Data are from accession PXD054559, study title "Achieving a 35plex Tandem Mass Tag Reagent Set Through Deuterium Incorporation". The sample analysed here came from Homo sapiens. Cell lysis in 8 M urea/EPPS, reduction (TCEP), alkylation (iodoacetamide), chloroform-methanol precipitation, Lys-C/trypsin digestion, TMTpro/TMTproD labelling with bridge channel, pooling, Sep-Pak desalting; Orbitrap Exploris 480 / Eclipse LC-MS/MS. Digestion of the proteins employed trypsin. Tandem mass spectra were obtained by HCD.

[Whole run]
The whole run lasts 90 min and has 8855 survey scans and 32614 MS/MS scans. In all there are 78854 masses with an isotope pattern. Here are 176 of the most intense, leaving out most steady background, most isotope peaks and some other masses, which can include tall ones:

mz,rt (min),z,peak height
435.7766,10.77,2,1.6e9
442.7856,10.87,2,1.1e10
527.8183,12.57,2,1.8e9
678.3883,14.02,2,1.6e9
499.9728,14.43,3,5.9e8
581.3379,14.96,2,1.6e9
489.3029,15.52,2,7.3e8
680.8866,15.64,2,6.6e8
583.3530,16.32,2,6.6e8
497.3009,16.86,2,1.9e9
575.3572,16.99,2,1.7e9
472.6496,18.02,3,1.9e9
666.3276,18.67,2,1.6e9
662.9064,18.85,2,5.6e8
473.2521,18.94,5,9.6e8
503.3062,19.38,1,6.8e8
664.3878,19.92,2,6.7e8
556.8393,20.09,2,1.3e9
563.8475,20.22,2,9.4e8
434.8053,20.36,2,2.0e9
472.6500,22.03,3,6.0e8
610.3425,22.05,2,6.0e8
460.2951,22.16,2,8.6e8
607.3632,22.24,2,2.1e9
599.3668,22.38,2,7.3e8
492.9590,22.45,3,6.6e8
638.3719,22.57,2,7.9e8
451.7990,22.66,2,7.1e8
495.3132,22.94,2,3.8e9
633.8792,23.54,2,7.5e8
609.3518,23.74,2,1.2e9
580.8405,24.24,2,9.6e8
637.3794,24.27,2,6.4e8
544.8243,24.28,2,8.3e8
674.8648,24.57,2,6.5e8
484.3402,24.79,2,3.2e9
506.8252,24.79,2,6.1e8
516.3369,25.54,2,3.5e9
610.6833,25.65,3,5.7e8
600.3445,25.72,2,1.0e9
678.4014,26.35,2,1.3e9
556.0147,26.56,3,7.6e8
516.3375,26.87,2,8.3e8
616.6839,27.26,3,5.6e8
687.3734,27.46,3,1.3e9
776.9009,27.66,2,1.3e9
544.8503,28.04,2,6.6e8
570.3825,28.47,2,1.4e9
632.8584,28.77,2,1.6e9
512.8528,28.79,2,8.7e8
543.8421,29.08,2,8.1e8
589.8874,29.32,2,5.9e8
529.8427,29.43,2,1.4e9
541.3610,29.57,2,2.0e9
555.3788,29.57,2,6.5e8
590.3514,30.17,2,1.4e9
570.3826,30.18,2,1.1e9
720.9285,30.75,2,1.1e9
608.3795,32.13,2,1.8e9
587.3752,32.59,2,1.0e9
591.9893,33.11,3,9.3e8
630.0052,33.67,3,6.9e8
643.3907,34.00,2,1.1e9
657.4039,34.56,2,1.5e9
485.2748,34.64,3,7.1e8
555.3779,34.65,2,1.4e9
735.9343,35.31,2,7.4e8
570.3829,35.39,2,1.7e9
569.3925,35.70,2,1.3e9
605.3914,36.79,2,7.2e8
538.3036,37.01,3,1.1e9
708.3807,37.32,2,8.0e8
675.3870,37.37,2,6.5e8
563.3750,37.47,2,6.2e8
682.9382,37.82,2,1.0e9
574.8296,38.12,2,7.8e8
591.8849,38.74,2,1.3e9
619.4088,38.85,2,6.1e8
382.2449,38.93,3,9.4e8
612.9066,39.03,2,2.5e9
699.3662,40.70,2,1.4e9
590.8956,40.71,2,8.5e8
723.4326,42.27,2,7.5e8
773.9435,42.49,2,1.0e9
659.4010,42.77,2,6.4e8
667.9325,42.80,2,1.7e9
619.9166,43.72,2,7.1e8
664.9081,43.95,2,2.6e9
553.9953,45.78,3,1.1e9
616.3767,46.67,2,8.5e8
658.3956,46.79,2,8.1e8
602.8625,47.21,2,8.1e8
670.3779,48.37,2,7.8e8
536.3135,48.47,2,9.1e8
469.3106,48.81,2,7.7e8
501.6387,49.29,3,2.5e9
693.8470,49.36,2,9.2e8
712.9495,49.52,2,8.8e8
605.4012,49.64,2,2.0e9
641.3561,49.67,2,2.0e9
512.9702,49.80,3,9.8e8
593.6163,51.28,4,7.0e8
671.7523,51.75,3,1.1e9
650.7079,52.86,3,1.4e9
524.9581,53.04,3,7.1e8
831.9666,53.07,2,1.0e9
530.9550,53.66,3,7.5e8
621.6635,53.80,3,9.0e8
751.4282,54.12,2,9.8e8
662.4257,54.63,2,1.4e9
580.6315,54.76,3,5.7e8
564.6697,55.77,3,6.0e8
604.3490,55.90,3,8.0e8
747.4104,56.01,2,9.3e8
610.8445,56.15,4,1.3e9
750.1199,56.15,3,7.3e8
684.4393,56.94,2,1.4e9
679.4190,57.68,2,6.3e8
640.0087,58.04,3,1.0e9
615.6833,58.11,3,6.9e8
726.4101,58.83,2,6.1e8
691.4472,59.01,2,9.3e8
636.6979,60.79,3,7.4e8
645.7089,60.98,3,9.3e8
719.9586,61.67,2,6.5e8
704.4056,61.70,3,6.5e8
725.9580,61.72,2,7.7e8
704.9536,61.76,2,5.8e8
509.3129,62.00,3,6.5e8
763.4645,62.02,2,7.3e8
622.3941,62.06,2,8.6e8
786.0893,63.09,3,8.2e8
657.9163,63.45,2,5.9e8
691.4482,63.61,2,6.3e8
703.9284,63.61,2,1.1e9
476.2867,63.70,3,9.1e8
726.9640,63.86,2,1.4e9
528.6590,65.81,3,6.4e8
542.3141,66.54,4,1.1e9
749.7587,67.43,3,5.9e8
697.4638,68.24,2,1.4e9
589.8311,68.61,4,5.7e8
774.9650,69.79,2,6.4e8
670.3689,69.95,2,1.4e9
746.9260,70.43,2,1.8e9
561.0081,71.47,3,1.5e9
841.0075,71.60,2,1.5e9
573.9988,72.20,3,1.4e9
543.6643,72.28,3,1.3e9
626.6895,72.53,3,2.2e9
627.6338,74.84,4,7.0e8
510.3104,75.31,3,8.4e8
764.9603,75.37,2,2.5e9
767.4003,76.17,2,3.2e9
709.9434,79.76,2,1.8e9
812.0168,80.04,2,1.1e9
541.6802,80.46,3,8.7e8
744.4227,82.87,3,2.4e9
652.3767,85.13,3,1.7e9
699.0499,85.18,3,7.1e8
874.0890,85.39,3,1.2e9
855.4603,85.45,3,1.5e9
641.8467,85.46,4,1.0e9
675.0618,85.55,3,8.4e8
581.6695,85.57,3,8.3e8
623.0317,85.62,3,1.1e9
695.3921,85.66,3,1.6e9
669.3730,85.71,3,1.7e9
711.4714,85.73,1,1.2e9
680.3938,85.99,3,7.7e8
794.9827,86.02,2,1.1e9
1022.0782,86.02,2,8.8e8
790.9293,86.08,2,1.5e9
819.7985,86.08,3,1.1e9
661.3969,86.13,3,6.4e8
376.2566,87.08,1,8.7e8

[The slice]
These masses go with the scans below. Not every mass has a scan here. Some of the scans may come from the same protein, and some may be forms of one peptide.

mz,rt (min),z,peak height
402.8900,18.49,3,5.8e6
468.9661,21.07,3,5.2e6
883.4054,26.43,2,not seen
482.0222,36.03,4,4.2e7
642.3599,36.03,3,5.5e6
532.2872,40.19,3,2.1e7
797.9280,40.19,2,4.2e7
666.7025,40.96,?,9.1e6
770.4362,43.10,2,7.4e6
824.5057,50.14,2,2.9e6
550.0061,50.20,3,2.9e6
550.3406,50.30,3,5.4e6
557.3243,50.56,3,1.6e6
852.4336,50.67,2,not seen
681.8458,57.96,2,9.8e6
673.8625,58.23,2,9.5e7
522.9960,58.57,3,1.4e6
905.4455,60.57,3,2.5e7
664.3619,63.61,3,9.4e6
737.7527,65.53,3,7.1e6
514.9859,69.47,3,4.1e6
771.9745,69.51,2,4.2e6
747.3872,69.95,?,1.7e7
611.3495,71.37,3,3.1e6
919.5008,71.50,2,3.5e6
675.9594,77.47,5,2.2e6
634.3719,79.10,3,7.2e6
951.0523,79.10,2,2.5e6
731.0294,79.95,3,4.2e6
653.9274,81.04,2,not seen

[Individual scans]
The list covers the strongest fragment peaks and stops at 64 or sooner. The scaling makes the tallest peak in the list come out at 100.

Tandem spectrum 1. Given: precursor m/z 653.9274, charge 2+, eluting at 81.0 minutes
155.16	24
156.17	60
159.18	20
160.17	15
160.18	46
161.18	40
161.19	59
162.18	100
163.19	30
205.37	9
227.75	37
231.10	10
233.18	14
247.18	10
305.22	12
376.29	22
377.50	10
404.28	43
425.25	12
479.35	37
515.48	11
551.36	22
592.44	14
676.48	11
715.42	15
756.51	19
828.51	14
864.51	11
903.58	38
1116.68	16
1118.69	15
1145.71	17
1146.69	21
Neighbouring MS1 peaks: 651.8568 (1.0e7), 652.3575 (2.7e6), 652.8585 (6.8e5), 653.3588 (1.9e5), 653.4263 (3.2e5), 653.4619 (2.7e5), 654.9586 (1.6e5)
What each peak is: -
Top hit: no peptide assigned

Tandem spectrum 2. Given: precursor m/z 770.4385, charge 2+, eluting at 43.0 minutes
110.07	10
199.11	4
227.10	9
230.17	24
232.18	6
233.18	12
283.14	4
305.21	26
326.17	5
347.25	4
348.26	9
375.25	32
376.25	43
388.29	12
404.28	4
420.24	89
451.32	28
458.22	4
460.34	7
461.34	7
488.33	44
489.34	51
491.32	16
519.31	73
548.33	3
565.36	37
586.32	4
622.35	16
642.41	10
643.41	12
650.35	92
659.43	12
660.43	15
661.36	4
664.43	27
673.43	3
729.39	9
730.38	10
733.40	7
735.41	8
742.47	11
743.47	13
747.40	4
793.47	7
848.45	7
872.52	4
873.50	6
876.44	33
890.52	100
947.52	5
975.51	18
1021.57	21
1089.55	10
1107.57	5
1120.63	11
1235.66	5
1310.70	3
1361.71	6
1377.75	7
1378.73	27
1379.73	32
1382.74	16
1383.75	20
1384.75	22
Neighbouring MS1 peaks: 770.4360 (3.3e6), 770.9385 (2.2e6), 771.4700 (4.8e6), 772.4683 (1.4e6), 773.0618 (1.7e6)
What each peak is: 199.11 (internal PE-CO); 227.10 (internal PE); 305.21 (whole tag); 326.17 (internal PEV); 420.24 (b1+); 451.32 (y1+); 491.32 (a2+); 519.31 (b2+); 548.33 (y2-NH3+); 565.36 (y2+); 622.35 (a3+); 650.35 (b3+); 664.43 (y3+); 729.39 (b4-H2O+); 747.40 (b4+); 793.47 (y4+); 848.45 (a5+); 872.52 (y5-H2O+); 873.50 (y5-NH3+); 876.44 (b5+); 890.52 (y5+); 947.52 (a6+); 975.51 (b6+); 1021.57 (y6+); 1089.55 (b7+); 1120.63 (y7+)
Top hit: [TMTpro]-DVMPEVNK[TMTpro]
Confidence: 0.99
Next best: none found
Source protein: Glucose-6-phosphate isomerase (GPI, P06744)

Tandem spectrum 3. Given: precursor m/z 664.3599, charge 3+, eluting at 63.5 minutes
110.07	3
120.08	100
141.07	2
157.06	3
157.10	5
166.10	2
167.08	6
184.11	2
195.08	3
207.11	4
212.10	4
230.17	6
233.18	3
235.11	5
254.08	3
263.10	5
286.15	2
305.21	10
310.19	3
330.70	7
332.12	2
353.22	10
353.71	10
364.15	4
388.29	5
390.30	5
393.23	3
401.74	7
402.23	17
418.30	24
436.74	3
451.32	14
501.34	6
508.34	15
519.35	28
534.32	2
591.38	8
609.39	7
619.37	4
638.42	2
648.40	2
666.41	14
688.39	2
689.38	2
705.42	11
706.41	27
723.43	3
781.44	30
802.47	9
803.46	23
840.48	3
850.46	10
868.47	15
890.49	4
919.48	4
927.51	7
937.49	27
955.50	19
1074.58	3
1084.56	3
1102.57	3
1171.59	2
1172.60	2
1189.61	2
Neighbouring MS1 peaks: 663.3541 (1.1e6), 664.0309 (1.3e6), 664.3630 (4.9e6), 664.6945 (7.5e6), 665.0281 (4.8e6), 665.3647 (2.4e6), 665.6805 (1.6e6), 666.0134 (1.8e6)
What each peak is: -
Top hit: unidentified

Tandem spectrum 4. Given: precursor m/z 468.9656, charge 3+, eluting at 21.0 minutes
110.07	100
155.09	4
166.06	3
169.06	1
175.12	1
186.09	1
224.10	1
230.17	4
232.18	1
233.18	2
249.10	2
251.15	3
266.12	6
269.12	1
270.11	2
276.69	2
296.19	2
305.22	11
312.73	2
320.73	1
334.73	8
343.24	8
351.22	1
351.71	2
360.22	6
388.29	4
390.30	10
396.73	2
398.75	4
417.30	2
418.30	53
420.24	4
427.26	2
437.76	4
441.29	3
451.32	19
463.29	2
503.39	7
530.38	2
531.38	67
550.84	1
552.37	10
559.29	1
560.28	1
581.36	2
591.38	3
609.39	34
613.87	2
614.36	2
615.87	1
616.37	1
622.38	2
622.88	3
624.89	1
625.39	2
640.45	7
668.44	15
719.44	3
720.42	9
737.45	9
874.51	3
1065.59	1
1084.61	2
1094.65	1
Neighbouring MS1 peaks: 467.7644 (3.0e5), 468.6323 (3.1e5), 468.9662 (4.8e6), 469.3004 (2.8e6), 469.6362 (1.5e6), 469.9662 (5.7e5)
What each peak is: 110.07 (imm(H)); 251.15 (internal LH); 266.12 (internal HQ); 296.19 (y3-H2O++); 305.22 (whole tag); 334.73 (b3++); 360.22 (y4-H2O++); 390.30 (a1+); 398.75 (b4++); 418.30 (b1+); 437.76 (y5++); 451.32 (y1+); 463.29 (p-NH3+++); 503.39 (a2+); 531.38 (b2+); 591.38 (y3-H2O+); 609.39 (y3+); 640.45 (a3+); 668.44 (b3+); 719.44 (y4-H2O+); 720.42 (y4-NH3+); 737.45 (y4+); 874.51 (y5+)
Top hit: [TMTpro]-LLHQASK[TMTpro]
Confidence: 0.70
Next best: none found

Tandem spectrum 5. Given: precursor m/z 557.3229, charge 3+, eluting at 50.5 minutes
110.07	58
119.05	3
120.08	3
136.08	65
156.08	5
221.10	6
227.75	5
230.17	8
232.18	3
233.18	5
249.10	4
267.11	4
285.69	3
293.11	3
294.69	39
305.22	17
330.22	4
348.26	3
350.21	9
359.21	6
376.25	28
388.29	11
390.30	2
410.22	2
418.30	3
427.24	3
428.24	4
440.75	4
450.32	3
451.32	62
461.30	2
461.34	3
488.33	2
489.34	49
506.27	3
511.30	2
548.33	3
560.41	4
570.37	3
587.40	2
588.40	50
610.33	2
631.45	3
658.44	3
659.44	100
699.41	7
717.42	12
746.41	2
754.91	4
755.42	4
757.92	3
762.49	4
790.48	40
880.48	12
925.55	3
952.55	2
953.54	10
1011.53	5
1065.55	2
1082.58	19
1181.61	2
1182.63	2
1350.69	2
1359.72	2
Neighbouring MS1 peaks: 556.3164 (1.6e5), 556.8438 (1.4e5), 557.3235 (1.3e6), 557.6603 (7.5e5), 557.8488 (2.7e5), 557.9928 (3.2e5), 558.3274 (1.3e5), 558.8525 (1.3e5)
What each peak is: 110.07 (imm(H)); 136.08 (imm(Y)); 293.11 (internal YE); 294.69 (y2++); 305.22 (whole tag); 348.26 (a1+); 350.21 (y3-H2O++); 359.21 (y3++); 376.25 (b1+); 440.75 (y4++); 451.32 (y1+); 461.34 (a2+); 489.34 (b2+); 506.27 (y5++); 560.41 (a3+); 570.37 (y2-H2O+); 588.40 (b3+); 610.33 (b8++); 631.45 (a4+); 659.44 (b4+); 699.41 (y3-H2O+); 717.42 (y3+); 762.49 (a5+); 790.48 (b5+); 880.48 (y4+); 925.55 (a6+); 953.54 (b6+); 1011.53 (y5+); 1065.55 (y6-NH3+); 1082.58 (b7+)
Top hit: [TMTpro]-ALVAMYEHK[TMTpro]
Confidence: 0.99
Next best: none found
Source protein: Glucose-6-phosphate isomerase (GPI, P06744)

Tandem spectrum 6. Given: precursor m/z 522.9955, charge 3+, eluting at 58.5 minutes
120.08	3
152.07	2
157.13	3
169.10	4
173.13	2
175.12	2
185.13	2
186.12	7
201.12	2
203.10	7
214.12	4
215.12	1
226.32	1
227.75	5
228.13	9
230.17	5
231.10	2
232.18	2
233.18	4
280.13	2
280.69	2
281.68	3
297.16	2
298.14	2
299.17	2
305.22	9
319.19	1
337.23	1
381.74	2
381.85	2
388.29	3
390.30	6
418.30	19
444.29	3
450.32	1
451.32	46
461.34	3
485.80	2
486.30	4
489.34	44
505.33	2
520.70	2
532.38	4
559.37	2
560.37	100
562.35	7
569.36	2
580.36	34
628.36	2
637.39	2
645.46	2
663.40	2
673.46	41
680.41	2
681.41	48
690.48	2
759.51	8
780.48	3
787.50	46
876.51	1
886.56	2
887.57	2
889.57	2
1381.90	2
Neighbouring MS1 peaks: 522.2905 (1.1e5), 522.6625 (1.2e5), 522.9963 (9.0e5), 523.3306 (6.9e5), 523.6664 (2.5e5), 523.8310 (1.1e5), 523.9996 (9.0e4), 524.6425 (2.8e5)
What each peak is: 157.13 (internal AL-CO); 173.13 (internal VT-CO); 185.13 (internal AL); 186.12 (internal NV-CO); 201.12 (internal VT); 203.10 (internal TE-CO); 214.12 (internal NV); 228.13 (internal LN); 231.10 (internal TE); 281.68 (y2-H2O++); 299.17 (internal ALN); 305.22 (whole tag); 381.74 (y4-H2O++); 390.30 (a1+); 418.30 (b1+); 451.32 (y1+); 461.34 (a2+); 489.34 (b2+); 532.38 (a3+); 560.37 (b3+); 562.35 (y2-H2O+); 580.36 (y2+); 645.46 (a4+); 663.40 (y3-H2O+); 673.46 (b4+); 681.41 (y3+); 759.51 (a5+); 780.48 (y4+); 787.50 (b5+); 876.51 (y5-H2O+)
Top hit: [TMTpro]-LAALNVTEK[TMTpro]
Confidence: 0.99
Next best: none found
Source protein: Small subunit processome component 20 homolog (UTP20, O75691)

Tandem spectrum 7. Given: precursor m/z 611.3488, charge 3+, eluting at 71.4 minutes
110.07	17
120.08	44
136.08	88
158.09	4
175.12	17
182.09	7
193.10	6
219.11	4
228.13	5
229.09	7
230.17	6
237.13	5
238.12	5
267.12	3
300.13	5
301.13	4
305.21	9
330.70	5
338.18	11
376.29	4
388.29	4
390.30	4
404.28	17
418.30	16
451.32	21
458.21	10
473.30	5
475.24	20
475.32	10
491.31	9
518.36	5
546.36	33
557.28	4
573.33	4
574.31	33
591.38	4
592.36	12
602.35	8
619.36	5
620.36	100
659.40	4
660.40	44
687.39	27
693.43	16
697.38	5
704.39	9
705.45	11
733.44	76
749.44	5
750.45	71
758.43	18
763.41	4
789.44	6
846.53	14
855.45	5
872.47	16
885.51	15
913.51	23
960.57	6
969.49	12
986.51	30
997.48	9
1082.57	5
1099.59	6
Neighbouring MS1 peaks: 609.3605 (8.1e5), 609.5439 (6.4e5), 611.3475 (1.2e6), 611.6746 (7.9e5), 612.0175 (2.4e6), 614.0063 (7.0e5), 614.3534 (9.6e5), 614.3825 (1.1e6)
What each peak is: 110.07 (imm(H)); 136.08 (imm(Y)); 158.09 (y1-NH3+); 175.12 (y1+); 228.13 (internal IN); 229.09 (internal NN); 237.13 (internal VH); 238.12 (y3++); 300.13 (internal NNA); 301.13 (internal HY); 305.21 (whole tag); 338.18 (y2+); 376.29 (a1+); 404.28 (b1+); 458.21 (y3-NH3+); 473.30 (b2-H2O+); 475.24 (y3+); 491.31 (b2+); 557.28 (y4-NH3+); 574.31 (y4+); 592.36 (a3+); 602.35 (b3-H2O+); 620.36 (b3+); 687.39 (y5+); 705.45 (a4+); 733.44 (b4+); 758.43 (y6+); 846.53 (b5+); 855.45 (y7-NH3+); 872.47 (y7+); 960.57 (b6+); 969.49 (y8-NH3+); 986.51 (y8+); 1082.57 (y9-NH3+); 1099.59 (y9+)
Top hit: [TMTpro]-VSEIINNAIVHYR
Confidence: 0.99
Next best: none found
Source protein: Tetraspanin-33 (TSPAN33, Q86UF1)

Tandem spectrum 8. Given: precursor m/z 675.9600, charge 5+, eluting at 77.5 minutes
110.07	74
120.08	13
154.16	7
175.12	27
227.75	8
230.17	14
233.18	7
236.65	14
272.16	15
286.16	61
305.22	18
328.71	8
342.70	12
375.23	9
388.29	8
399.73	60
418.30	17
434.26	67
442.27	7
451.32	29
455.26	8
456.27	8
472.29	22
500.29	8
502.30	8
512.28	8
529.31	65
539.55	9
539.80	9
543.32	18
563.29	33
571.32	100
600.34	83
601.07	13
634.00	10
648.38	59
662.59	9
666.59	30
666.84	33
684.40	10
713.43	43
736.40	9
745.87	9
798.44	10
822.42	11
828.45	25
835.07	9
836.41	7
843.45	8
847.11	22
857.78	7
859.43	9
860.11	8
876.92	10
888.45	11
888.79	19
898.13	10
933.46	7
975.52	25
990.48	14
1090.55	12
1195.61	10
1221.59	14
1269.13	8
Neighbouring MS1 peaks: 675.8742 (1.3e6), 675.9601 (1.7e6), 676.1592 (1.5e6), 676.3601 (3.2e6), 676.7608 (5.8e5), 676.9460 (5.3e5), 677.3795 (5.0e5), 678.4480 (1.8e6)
What each peak is: 110.07 (imm(H)); 120.08 (imm(F)); 175.12 (y1+); 236.65 (y4++); 305.22 (whole tag); 375.23 (y3+); 455.26 (y4-NH3+); 472.29 (y4+); 512.28 (y5-NH3+); 529.31 (y5+); 600.34 (y6+); 713.43 (y7+); 828.45 (y8+); 975.52 (y9+); 1090.55 (y10+); 1221.59 (y11+)
Top hit: [TMTpro]-TGYK[TMTpro]REHINLGC[Carbamidomethyl]DMDFDIAGPSIR at M+2
Confidence: 0.80
Next best: [TMTpro]-TGYK[TMTpro]REHIN[Deamidated]LGC[Carbamidomethyl]DMDFDIAGPSIR at M+1 (0.05)
A deamidated peptide is hard to tell from a heavier isotope of the unmodified one.
Source protein: Non-selective voltage-gated ion channel VDAC1 (VDAC1, P21796)

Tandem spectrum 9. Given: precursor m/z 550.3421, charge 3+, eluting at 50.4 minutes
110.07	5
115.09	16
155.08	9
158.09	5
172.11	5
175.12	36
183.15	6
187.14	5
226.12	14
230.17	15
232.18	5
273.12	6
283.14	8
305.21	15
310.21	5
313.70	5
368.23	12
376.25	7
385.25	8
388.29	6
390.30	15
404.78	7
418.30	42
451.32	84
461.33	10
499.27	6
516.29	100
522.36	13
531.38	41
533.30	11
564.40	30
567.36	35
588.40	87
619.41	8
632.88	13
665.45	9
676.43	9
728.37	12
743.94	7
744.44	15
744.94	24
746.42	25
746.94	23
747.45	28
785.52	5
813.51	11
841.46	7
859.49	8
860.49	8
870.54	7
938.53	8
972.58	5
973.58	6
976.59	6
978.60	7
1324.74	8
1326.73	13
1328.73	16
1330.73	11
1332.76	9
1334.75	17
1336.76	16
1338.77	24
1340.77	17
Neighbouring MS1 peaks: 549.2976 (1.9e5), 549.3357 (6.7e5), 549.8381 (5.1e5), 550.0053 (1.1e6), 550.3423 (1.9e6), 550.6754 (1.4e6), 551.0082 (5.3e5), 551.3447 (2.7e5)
What each peak is: 273.12 (internal GNT); 283.14 (internal GPQ); 305.21 (whole tag); 390.30 (a1+); 418.30 (b1+); 451.32 (y1+); 531.38 (b2+); 564.40 (y2+); 588.40 (b3+); 665.45 (y3+); 785.52 (a5+); 813.51 (b5+); 870.54 (b6+)
Top hit: [TMTpro]-ILGPQGNTIK[TMTpro]
Confidence: 0.90
Next best: none found

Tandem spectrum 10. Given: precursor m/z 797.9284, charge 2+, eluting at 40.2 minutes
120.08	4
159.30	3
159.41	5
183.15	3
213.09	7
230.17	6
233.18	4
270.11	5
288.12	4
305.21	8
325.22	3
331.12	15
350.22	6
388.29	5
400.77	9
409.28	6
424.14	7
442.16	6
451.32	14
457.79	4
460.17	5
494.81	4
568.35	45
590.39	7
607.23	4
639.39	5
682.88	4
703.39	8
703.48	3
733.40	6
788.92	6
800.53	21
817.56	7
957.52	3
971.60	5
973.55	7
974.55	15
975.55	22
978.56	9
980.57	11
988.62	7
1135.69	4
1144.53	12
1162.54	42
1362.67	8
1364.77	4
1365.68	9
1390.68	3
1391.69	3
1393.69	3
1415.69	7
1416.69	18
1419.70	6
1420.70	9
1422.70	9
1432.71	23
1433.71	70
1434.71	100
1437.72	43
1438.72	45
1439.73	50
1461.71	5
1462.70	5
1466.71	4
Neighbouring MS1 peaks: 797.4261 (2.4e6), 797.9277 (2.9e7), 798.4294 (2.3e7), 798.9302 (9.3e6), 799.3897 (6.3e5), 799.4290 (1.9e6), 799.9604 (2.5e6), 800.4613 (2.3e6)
What each peak is: 120.08 (imm(F)); 213.09 (b2-H2O+); 270.11 (b3-H2O+); 288.12 (b3+); 305.21 (whole tag); 331.12 (internal TGGD); 442.16 (b5-H2O+); 451.32 (y1+); 460.17 (b5+); 494.81 (y6++); 568.35 (y7++); 590.39 (y2-NH3+); 607.23 (b6+); 682.88 (y10++); 703.48 (y3-NH3+); 733.40 (y11++); 788.92 (p-H2O++); 800.53 (y4-NH3+); 817.56 (y4+); 971.60 (y6-NH3+); 988.62 (y6+); 1135.69 (y7+); 1144.53 (b11+); 1364.77 (y10+)
Top hit: [Acetyl]-STGGDFGNPLRK[TMTpro]
Confidence: 0.99
Next best: none found
Source protein: Ras-related protein Rab-6A (RAB6A, P20340)

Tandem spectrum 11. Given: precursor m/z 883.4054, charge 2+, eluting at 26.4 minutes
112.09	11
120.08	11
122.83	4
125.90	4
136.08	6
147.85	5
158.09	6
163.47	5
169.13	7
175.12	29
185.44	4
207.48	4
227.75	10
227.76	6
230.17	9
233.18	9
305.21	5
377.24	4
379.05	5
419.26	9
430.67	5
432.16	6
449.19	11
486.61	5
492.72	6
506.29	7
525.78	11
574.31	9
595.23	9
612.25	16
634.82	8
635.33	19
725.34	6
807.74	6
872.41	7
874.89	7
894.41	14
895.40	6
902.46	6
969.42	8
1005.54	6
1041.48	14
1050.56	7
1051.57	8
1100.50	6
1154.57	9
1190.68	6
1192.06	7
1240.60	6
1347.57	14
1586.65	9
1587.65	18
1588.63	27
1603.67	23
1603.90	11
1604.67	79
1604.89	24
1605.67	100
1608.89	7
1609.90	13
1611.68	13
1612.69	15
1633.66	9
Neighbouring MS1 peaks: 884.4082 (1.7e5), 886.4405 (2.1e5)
What each peak is: 112.09 (imm(R-NH3)); 120.08 (imm(F)); 136.08 (imm(Y)); 158.09 (y1-NH3+); 175.12 (y1+); 305.21 (whole tag); 419.26 (b1+); 432.16 (y4-NH3+); 449.19 (y4+); 506.29 (b2+); 595.23 (y5-NH3+); 612.25 (y5+); 725.34 (y6+); 872.41 (y7+); 874.89 (p-NH3++); 894.41 (b5+); 969.42 (y8-NH3+); 1041.48 (b6+); 1100.50 (y9+); 1154.57 (b7+); 1347.57 (y11+)
Top hit: [TMTpro]-NSC[Carbamidomethyl]NNFIYGGC[Carbamidomethyl]R
Confidence: 0.99
Next best: none found
Source protein: Kunitz-type protease inhibitor 2 (SPINT2, O43291)

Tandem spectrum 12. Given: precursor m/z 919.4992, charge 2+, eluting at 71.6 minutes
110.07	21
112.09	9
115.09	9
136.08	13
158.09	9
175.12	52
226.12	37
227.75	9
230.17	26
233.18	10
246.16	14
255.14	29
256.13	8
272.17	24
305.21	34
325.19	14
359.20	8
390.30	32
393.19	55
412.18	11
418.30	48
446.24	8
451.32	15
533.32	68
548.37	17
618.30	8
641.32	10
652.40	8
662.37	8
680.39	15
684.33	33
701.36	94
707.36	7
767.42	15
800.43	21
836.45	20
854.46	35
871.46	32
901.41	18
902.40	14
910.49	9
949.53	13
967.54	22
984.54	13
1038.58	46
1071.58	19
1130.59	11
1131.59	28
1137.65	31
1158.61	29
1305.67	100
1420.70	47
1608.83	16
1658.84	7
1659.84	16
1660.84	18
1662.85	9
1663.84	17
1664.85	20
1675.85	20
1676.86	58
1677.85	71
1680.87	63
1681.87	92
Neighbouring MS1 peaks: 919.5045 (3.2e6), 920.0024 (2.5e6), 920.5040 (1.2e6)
What each peak is: 112.09 (imm(R-NH3)); 158.09 (y1-NH3+); 175.12 (y1+); 255.14 (y2-NH3+); 256.13 (internal PGT); 272.17 (y2+); 305.21 (whole tag); 325.19 (internal AVPG); 359.20 (y3+); 390.30 (a1+); 418.30 (b1+); 446.24 (y4+); 533.32 (b2+); 652.40 (a3+); 680.39 (b3+); 684.33 (y7-NH3+); 701.36 (y7+); 767.42 (b4+); 800.43 (y8+); 836.45 (b5-H2O+); 854.46 (b5+); 871.46 (y9+); 910.49 (p-H2O++); 949.53 (b6-H2O+); 967.54 (b6+); 984.54 (y10+); 1038.58 (b7+); 1071.58 (y11+); 1137.65 (b8+); 1158.61 (y12+); 1305.67 (y13+); 1420.70 (y14+)
Top hit: [TMTpro]-IDFSSIAVPGTSSPR
Confidence: 0.99
Next best: none found
Source protein: Protein DDI1 homolog 2 (DDI2, Q5TDH0)

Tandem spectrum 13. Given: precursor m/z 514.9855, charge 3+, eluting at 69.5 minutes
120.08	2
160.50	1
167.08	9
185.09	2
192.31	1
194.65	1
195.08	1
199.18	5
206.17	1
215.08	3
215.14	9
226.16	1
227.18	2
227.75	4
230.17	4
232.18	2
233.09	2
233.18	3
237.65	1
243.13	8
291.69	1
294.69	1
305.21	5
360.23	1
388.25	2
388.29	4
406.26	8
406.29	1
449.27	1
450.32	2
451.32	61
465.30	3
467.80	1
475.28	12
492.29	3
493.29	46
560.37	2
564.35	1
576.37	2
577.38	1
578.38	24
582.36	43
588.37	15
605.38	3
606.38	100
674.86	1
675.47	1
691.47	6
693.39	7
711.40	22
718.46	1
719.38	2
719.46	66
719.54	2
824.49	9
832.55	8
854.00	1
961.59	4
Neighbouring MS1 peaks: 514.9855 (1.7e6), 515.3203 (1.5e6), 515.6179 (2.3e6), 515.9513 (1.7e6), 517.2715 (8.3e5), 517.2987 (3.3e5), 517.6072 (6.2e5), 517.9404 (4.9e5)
What each peak is: 199.18 (internal II-CO); 215.14 (internal LE-CO); 226.16 (y1++); 227.18 (internal II); 243.13 (internal LE); 291.69 (y2++); 305.21 (whole tag); 406.26 (b1+); 451.32 (y1+); 465.30 (a2+); 475.28 (b2-H2O+); 493.29 (b2+); 564.35 (y2-H2O+); 578.38 (a3+); 582.36 (y2+); 588.37 (b3-H2O+); 606.38 (b3+); 691.47 (a4+); 693.39 (y3-H2O+); 711.40 (y3+); 719.46 (b4+); 824.49 (y4+); 832.55 (b5+); 961.59 (b6+)
Top hit: [TMTpro]-TSIILEMK[TMTpro]
Confidence: 0.99
Next best: none found
Source protein: SH3 domain-binding protein 4 (SH3BP4, Q9P0V3)

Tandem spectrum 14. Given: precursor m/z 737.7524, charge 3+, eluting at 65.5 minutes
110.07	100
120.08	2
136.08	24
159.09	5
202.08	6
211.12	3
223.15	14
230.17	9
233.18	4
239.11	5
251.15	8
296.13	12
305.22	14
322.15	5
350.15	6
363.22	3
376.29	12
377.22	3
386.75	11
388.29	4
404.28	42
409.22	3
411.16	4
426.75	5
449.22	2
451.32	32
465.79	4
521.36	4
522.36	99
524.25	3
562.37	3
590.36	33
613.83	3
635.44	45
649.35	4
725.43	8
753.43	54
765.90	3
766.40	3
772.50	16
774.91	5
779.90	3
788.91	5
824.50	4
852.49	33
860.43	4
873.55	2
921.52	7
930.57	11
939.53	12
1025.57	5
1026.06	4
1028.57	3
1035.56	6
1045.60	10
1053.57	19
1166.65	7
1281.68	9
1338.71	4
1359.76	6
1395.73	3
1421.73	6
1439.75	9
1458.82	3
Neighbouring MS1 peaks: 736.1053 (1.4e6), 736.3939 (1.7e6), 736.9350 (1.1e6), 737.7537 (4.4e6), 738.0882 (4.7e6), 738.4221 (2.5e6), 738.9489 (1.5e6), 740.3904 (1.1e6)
What each peak is: 110.07 (imm(H)); 136.08 (imm(Y)); 159.09 (imm(W)); 202.08 (internal SN); 211.12 (internal TH-CO); 223.15 (internal HI-CO); 239.11 (internal TH); 251.15 (internal HI); 296.13 (internal GTH); 305.22 (whole tag); 322.15 (internal WY-CO); 350.15 (internal WY); 376.29 (a1+); 386.75 (y4++); 404.28 (b1+); 409.22 (internal GTHI); 411.16 (internal DGTH); 449.22 (internal WYV); 451.32 (y1+); 465.79 (y6++); 522.36 (y2+); 562.37 (a2+); 590.36 (b2+); 635.44 (y3+); 725.43 (a3+); 753.43 (b3+); 772.50 (y4+); 779.90 (b11-H2O++); 788.91 (b11++); 824.50 (a4+); 852.49 (b4+); 873.55 (y5+); 921.52 (b5-H2O+); 930.57 (y6+); 939.53 (b5+); 1025.57 (a6+); 1028.57 (y7-NH3+); 1035.56 (b6-H2O+); 1045.60 (y7+); 1053.57 (b6+); 1166.65 (b7+); 1281.68 (b8+); 1338.71 (b9+); 1359.76 (y10+); 1421.73 (b10-H2O+); 1439.75 (b10+); 1458.82 (y11+)
Top hit: [TMTpro]-VWYVSNIDGTHIAK[TMTpro]
Confidence: 0.99
Next best: none found
Source protein: Glucose-6-phosphate isomerase (GPI, P06744)

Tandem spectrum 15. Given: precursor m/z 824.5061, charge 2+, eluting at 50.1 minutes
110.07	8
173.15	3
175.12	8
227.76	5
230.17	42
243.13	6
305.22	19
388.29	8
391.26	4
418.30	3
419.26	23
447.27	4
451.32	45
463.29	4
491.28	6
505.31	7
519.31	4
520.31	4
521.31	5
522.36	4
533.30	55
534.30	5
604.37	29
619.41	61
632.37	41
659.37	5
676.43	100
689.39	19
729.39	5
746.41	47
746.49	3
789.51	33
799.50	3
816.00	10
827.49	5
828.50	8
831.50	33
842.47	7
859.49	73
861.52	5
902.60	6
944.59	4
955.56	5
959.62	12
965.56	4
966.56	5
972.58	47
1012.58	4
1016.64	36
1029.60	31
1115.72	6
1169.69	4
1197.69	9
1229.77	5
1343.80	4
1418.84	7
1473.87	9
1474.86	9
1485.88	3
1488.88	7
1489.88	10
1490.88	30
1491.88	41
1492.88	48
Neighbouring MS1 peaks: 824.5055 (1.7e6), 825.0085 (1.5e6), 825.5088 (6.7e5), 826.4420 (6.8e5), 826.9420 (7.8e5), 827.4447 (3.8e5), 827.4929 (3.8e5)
What each peak is: 305.22 (whole tag); 391.26 (a1+); 419.26 (b1+); 451.32 (y1+); 505.31 (a2+); 522.36 (y2+); 533.30 (b2+); 604.37 (a3+); 619.41 (y3+); 632.37 (b3+); 676.43 (y4+); 689.39 (b4+); 729.39 (b5-NH3+); 746.41 (b5+); 789.51 (y5+); 816.00 (p-NH3++); 831.50 (a6+); 842.47 (b6-NH3+); 859.49 (b6+); 902.60 (y6+); 944.59 (a7+); 955.56 (b7-NH3+); 959.62 (y7+); 972.58 (b7+); 1012.58 (b8-NH3+); 1016.64 (y8+); 1029.60 (b8+); 1115.72 (y9+); 1169.69 (a10+); 1197.69 (b10+)
Top hit: [TMTpro]-NNVGGLLGPAK[TMTpro]
Confidence: 0.99
Next best: none found
Source protein: Protein phosphatase EYA1 (EYA1, Q99502) (or a close relative)

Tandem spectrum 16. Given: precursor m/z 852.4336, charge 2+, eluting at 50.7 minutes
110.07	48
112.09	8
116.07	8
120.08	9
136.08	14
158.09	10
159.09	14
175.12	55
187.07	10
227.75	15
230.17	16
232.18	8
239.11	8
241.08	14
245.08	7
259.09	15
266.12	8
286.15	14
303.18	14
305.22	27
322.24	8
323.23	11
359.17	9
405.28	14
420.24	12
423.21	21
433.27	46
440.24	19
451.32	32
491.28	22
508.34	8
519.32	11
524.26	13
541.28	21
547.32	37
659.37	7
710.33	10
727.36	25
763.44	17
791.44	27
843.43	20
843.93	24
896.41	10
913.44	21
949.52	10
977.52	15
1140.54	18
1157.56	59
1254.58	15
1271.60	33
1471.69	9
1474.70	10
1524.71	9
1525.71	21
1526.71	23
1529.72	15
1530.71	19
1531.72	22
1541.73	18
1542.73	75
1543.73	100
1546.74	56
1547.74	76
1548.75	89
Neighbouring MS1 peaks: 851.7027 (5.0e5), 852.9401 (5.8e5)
What each peak is: 110.07 (imm(H)); 112.09 (imm(R-NH3)); 120.08 (imm(F)); 158.09 (y1-NH3+); 159.09 (imm(W)); 175.12 (y1+); 239.11 (internal TH); 266.12 (internal HQ); 286.15 (y2-NH3+); 303.18 (y2+); 305.22 (whole tag); 359.17 (internal NPF); 405.28 (a1+); 423.21 (y3-NH3+); 433.27 (b1+); 440.24 (y3+); 519.32 (a2+); 524.26 (y4-NH3+); 541.28 (y4+); 547.32 (b2+); 710.33 (y5-NH3+); 727.36 (y5+); 763.44 (a4+); 791.44 (b4+); 843.43 (p-H2O++); 843.93 (p-NH3++); 896.41 (y6-NH3+); 913.44 (y6+); 949.52 (a5+); 977.52 (b5+); 1140.54 (y8-NH3+); 1157.56 (y8+); 1254.58 (y9-NH3+); 1271.60 (y9+)
Top hit: [TMTpro]-QNPFWWTHQR
Confidence: 0.90
Next best: none found
Source protein: Pre-mRNA-processing-splicing factor 8 (PRPF8, Q6P2Q9)

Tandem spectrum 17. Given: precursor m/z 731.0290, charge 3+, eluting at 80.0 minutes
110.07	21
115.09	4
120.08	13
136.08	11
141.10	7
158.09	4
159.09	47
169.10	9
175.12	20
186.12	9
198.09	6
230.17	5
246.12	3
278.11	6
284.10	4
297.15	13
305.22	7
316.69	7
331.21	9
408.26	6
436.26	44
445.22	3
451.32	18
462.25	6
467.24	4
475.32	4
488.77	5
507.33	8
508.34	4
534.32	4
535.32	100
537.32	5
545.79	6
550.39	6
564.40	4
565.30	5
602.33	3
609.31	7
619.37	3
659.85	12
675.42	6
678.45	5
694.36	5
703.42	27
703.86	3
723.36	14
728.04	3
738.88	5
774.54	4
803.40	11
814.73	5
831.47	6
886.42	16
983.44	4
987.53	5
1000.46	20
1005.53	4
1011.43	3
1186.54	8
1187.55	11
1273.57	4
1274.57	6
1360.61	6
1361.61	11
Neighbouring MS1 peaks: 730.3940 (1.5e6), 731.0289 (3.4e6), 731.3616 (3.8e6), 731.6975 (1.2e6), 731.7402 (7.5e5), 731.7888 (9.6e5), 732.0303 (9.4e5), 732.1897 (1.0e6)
What each peak is: 120.08 (imm(F)); 136.08 (imm(Y)); 141.10 (internal PA-CO); 158.09 (y1-NH3+); 159.09 (imm(W)); 169.10 (internal PA); 175.12 (y1+); 278.11 (internal NY); 297.15 (internal PAQ); 305.22 (whole tag); 331.21 (y3+); 408.26 (a1+); 436.26 (b1+); 445.22 (y4-NH3+); 462.25 (y4+); 507.33 (a2+); 535.32 (b2+); 609.31 (y5+); 675.42 (a4+); 703.42 (b4+); 723.36 (y6+); 831.47 (b5+); 886.42 (y7+); 983.44 (y8-NH3+); 987.53 (b7-H2O+); 1000.46 (y8+); 1005.53 (b7+); 1186.54 (y9+); 1187.55 (y9+ isotope); 1273.57 (y10+); 1360.61 (y11+)
Top hit: [TMTpro]-MVPAQSSWNYNFMGVR
Confidence: 0.99
Next best: none found
Source protein: Pre-mRNA-processing-splicing factor 8 (PRPF8, Q6P2Q9)

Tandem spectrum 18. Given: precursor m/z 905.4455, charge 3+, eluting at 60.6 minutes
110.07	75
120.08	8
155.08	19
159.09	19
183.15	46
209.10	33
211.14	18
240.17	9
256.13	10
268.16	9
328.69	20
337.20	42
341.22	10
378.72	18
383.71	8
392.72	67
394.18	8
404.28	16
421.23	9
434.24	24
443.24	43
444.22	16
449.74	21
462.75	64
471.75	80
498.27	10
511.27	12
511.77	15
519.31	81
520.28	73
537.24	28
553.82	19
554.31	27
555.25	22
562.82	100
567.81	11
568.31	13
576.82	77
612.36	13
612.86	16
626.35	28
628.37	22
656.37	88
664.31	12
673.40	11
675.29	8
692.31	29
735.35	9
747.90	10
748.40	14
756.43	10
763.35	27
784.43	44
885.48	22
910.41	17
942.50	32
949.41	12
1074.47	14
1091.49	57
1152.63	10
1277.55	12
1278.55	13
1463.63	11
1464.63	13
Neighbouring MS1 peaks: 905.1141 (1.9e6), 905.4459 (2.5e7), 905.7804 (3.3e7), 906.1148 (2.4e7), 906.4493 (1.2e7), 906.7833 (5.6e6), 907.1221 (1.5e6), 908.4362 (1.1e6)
What each peak is: 110.07 (imm(H)); 120.08 (imm(F)); 155.08 (internal GP); 159.09 (imm(W)); 183.15 (internal PI-CO); 209.10 (internal HA); 211.14 (internal PI); 256.13 (internal TGP); 268.16 (internal GPI); 328.69 (b3++); 383.71 (b4-H2O++); 392.72 (b4++); 394.18 (internal GQHA); 404.28 (b1+); 434.24 (b5-H2O++); 443.24 (b5++); 462.75 (b6-H2O++); 471.75 (b6++); 511.27 (b7-H2O++); 511.77 (b7-NH3++); 519.31 (b2+); 520.28 (b7++); 537.24 (y4+); 555.25 (internal PGTNGQ); 567.81 (b8-H2O++); 568.31 (b8-NH3++); 576.82 (b8++); 626.35 (b9++); 628.37 (a3+); 656.37 (b3+); 747.90 (b11++); 748.40 (b11++ isotope); 756.43 (a4+); 784.43 (b4+); 885.48 (b5+); 942.50 (b6+); 1074.47 (y10-NH3+); 1091.49 (y10+); 1152.63 (b8+); 1277.55 (y12+); 1278.55 (y12+ isotope); 1463.63 (y13+); 1464.63 (y13+ isotope)
Top hit: [TMTpro]-VDHQTGPIVWGEPGTNGQHAFY
Confidence: 0.99
Next best: none found
Source protein: Glucose-6-phosphate isomerase (GPI, P06744)

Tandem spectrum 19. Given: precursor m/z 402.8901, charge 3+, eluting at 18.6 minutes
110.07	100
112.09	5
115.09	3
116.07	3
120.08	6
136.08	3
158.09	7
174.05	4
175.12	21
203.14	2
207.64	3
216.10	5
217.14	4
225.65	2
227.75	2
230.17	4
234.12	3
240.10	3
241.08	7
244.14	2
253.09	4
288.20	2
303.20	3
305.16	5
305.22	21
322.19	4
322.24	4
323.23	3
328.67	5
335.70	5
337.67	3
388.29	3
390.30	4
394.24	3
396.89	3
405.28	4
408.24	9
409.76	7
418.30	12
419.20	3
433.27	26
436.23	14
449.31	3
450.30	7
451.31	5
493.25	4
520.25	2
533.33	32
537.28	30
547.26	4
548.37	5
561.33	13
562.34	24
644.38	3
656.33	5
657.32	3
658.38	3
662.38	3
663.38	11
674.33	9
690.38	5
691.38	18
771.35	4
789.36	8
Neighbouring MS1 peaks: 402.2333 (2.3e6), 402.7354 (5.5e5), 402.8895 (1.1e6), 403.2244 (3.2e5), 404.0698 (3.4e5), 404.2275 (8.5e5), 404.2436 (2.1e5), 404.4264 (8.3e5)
What each peak is: 110.07 (imm(H)); 112.09 (imm(R-NH3)); 120.08 (imm(F)); 158.09 (y1-NH3+); 175.12 (y1+); 216.10 (internal TN); 253.09 (internal DH); 305.16 (y2-NH3+); 305.22 (whole tag); 322.19 (y2+); 328.67 (y5-H2O++); 335.70 (b3++); 337.67 (y5++); 390.30 (a1+); 396.89 (p-H2O+++); 418.30 (b1+); 419.20 (y3-NH3+); 436.23 (y3+); 520.25 (y4-NH3+); 533.33 (b2+); 537.28 (y4+); 656.33 (y5-H2O+); 674.33 (y5+); 771.35 (y6-H2O+); 789.36 (y6+)
Top hit: [TMTpro]-LDHTNFR
Confidence: 0.99
Next best: none found
Source protein: Small subunit processome component 20 homolog (UTP20, O75691)

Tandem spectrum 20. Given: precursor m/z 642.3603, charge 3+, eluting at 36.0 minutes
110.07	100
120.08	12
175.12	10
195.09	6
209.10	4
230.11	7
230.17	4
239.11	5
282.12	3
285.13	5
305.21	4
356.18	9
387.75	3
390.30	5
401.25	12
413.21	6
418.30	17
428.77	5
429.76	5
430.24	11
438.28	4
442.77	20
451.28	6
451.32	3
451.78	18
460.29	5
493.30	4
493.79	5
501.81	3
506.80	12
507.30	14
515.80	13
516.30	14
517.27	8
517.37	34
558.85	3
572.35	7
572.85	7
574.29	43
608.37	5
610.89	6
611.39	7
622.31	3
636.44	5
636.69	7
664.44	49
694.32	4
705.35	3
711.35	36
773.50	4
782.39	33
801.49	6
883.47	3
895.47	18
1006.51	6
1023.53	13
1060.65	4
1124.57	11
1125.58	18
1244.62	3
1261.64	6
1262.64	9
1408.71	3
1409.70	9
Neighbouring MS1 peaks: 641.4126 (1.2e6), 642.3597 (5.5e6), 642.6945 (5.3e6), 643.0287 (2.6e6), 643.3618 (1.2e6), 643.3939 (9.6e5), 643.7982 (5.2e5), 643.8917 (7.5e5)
What each peak is: 110.07 (imm(H)); 120.08 (imm(F)); 175.12 (y1+); 195.09 (internal HG); 209.10 (internal AH); 230.11 (internal TQ); 239.11 (internal HT); 282.12 (internal HGS); 285.13 (internal FH); 305.21 (whole tag); 356.18 (y7++); 390.30 (a1+); 401.25 (b4++); 413.21 (y4-NH3+); 418.30 (b1+); 430.24 (y4+); 442.77 (b5-H2O++); 451.78 (b5++); 506.80 (b6-H2O++); 507.30 (b6-H2O++ isotope); 515.80 (b6++); 516.30 (b6++ isotope); 517.27 (y5+); 517.37 (b2+); 572.35 (b7++); 572.85 (b7++ isotope); 574.29 (y6+); 622.31 (y12-H2O++); 636.44 (a3+); 636.69 (p-NH3+++); 664.44 (b3+); 694.32 (y7-NH3+); 711.35 (y7+); 773.50 (a4+); 782.39 (y8+); 801.49 (b4+); 895.47 (y9+); 1006.51 (y10-NH3+); 1023.53 (y10+); 1124.57 (y11+); 1244.62 (y12-NH3+); 1261.64 (y12+); 1262.64 (y12+ isotope); 1408.71 (y13+)
Top hit: [TMTpro]-LVFHTQLAHGSPTGR
Confidence: 0.99
Next best: none found
Source protein: PDZ domain-containing protein GIPC1 (GIPC1, O14908)

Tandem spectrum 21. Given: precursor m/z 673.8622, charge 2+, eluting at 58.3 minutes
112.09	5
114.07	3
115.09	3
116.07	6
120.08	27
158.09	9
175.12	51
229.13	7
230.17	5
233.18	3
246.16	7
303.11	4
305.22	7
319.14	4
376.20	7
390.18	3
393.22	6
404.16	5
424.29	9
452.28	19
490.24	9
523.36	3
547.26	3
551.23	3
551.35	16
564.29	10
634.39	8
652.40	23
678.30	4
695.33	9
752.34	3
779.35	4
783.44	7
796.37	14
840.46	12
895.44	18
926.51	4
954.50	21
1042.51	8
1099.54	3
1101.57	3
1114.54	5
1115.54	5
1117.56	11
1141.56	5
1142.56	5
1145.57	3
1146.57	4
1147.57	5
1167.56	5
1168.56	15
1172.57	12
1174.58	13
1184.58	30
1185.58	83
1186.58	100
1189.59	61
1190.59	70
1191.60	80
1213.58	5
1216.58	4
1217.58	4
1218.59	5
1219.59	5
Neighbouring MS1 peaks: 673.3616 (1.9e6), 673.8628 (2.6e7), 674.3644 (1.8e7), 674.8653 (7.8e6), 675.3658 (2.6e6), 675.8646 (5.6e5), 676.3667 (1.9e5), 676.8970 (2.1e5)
What each peak is: 112.09 (imm(R-NH3)); 120.08 (imm(F)); 158.09 (y1-NH3+); 175.12 (y1+); 229.13 (y2-NH3+); 246.16 (y2+); 303.11 (internal MGN); 305.22 (whole tag); 319.14 (internal GNF); 376.20 (y3-NH3+); 390.18 (y7-NH3++); 393.22 (y3+); 404.16 (internal TMGN); 424.29 (a1+); 452.28 (b1+); 490.24 (y4-NH3+); 523.36 (a2+); 547.26 (y5-NH3+); 551.35 (b2+); 564.29 (y5+); 634.39 (b3-H2O+); 652.40 (b3+); 678.30 (y6-NH3+); 695.33 (y6+); 779.35 (y7-NH3+); 783.44 (b4+); 796.37 (y7+); 840.46 (b5+); 895.44 (y8+); 926.51 (a6+); 954.50 (b6+); 1101.57 (b7+)
Top hit: [TMTpro]-FVTMGNFAR
Confidence: 0.99
Next best: none found
Source protein: Dynein axonemal assembly factor 10 (DNAAF10, Q96MX6)

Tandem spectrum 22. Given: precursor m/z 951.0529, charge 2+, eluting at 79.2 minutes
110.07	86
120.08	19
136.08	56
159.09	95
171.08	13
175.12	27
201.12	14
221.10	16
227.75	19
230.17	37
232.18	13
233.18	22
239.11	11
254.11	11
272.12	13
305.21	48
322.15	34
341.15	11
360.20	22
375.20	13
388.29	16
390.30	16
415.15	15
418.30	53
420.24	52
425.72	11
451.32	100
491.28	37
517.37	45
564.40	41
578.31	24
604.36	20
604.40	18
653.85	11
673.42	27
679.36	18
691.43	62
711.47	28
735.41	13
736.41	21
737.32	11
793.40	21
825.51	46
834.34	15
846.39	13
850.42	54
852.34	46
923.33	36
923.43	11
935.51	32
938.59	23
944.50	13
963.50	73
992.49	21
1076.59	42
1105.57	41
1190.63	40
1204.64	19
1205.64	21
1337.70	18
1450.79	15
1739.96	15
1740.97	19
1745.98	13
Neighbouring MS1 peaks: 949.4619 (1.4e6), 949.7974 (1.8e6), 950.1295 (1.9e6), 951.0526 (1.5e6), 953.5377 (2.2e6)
What each peak is: 120.08 (imm(F)); 305.21 (whole tag); 375.20 (internal INF); 420.24 (b1+); 451.32 (y1+); 491.28 (b2+); 564.40 (y2+); 578.31 (b3+); 679.36 (b4+); 711.47 (y3+); 793.40 (b5+); 825.51 (y4+); 850.42 (b6+); 935.51 (a7+); 938.59 (y5+); 963.50 (b7+); 1076.59 (b8+); 1190.63 (b9+); 1337.70 (b10+); 1450.79 (b11+)
Top hit: [TMTpro]-DASTNGLINFIK[TMTpro]
Confidence: 0.99
Next best: none found
Source protein: Glucose-6-phosphate isomerase (GPI, P06744)

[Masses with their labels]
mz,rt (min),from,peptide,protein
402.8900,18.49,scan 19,[TMTpro]-LDHTNFR,UTP20
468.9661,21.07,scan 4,[TMTpro]-LLHQASK[TMTpro] (uncertain),-
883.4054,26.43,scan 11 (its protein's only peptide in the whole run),[TMTpro]-NSC[Carbamidomethyl]NNFIYGGC[Carbamidomethyl]R,SPINT2 (rests on one peptide)
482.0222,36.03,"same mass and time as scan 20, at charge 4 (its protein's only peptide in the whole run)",[TMTpro]-LVFHTQLAHGSPTGR,GIPC1 (rests on one peptide)
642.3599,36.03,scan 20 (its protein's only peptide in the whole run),[TMTpro]-LVFHTQLAHGSPTGR,GIPC1 (rests on one peptide)
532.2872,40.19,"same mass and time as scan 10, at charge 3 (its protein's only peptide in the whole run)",[Acetyl]-STGGDFGNPLRK[TMTpro],RAB6A (rests on one peptide)
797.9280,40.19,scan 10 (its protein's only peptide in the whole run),[Acetyl]-STGGDFGNPLRK[TMTpro],RAB6A (rests on one peptide)
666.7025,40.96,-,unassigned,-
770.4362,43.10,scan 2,[TMTpro]-DVMPEVNK[TMTpro],GPI
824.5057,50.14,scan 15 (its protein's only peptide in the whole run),[TMTpro]-NNVGGLLGPAK[TMTpro],EYA1 (or a close relative) (rests on one peptide)
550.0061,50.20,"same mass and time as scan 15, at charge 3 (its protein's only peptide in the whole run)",[TMTpro]-NNVGGLLGPAK[TMTpro],EYA1 (or a close relative) (rests on one peptide)
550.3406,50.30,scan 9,[TMTpro]-ILGPQGNTIK[TMTpro],-
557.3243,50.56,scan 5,[TMTpro]-ALVAMYEHK[TMTpro],GPI
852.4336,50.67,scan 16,[TMTpro]-QNPFWWTHQR,PRPF8
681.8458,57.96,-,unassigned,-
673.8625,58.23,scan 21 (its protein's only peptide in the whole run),[TMTpro]-FVTMGNFAR,DNAAF10 (rests on one peptide)
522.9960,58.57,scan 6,[TMTpro]-LAALNVTEK[TMTpro],UTP20
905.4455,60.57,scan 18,[TMTpro]-VDHQTGPIVWGEPGTNGQHAFY,GPI
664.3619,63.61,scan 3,unassigned,-
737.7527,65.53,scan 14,[TMTpro]-VWYVSNIDGTHIAK[TMTpro],GPI
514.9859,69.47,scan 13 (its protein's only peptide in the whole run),[TMTpro]-TSIILEMK[TMTpro],SH3BP4 (rests on one peptide)
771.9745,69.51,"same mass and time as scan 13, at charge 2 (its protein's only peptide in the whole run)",[TMTpro]-TSIILEMK[TMTpro],SH3BP4 (rests on one peptide)
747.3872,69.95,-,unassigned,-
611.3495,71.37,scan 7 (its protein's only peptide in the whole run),[TMTpro]-VSEIINNAIVHYR,TSPAN33 (rests on one peptide)
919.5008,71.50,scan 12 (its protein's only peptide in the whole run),[TMTpro]-IDFSSIAVPGTSSPR,DDI2 (rests on one peptide)
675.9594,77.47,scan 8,[TMTpro]-TGYK[TMTpro]REHINLGC[Carbamidomethyl]DMDFDIAGPSIR at M+2 (uncertain),VDAC1
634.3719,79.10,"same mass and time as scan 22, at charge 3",[TMTpro]-DASTNGLINFIK[TMTpro],GPI
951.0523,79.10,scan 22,[TMTpro]-DASTNGLINFIK[TMTpro],GPI
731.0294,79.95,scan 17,[TMTpro]-MVPAQSSWNYNFMGVR,PRPF8
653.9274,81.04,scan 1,unassigned,-

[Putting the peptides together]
- Scans 2, 5, 14, 18 and 22: 5 peptides of Glucose-6-phosphate isomerase (GPI, P06744). These scans cover residues 117-124, 181-194, 371-392, 489-497 and 539-550 of its 558 residues.
- Scans 6 and 19: 2 peptides of Small subunit processome component 20 homolog (UTP20, O75691). These scans cover residues 815-821 and 1504-1512 of its 2785 residues.
- Scans 16 and 17: 2 peptides of Pre-mRNA-processing-splicing factor 8 (PRPF8, Q6P2Q9). These scans cover residues 1450-1459 and 2272-2287 of its 2335 residues.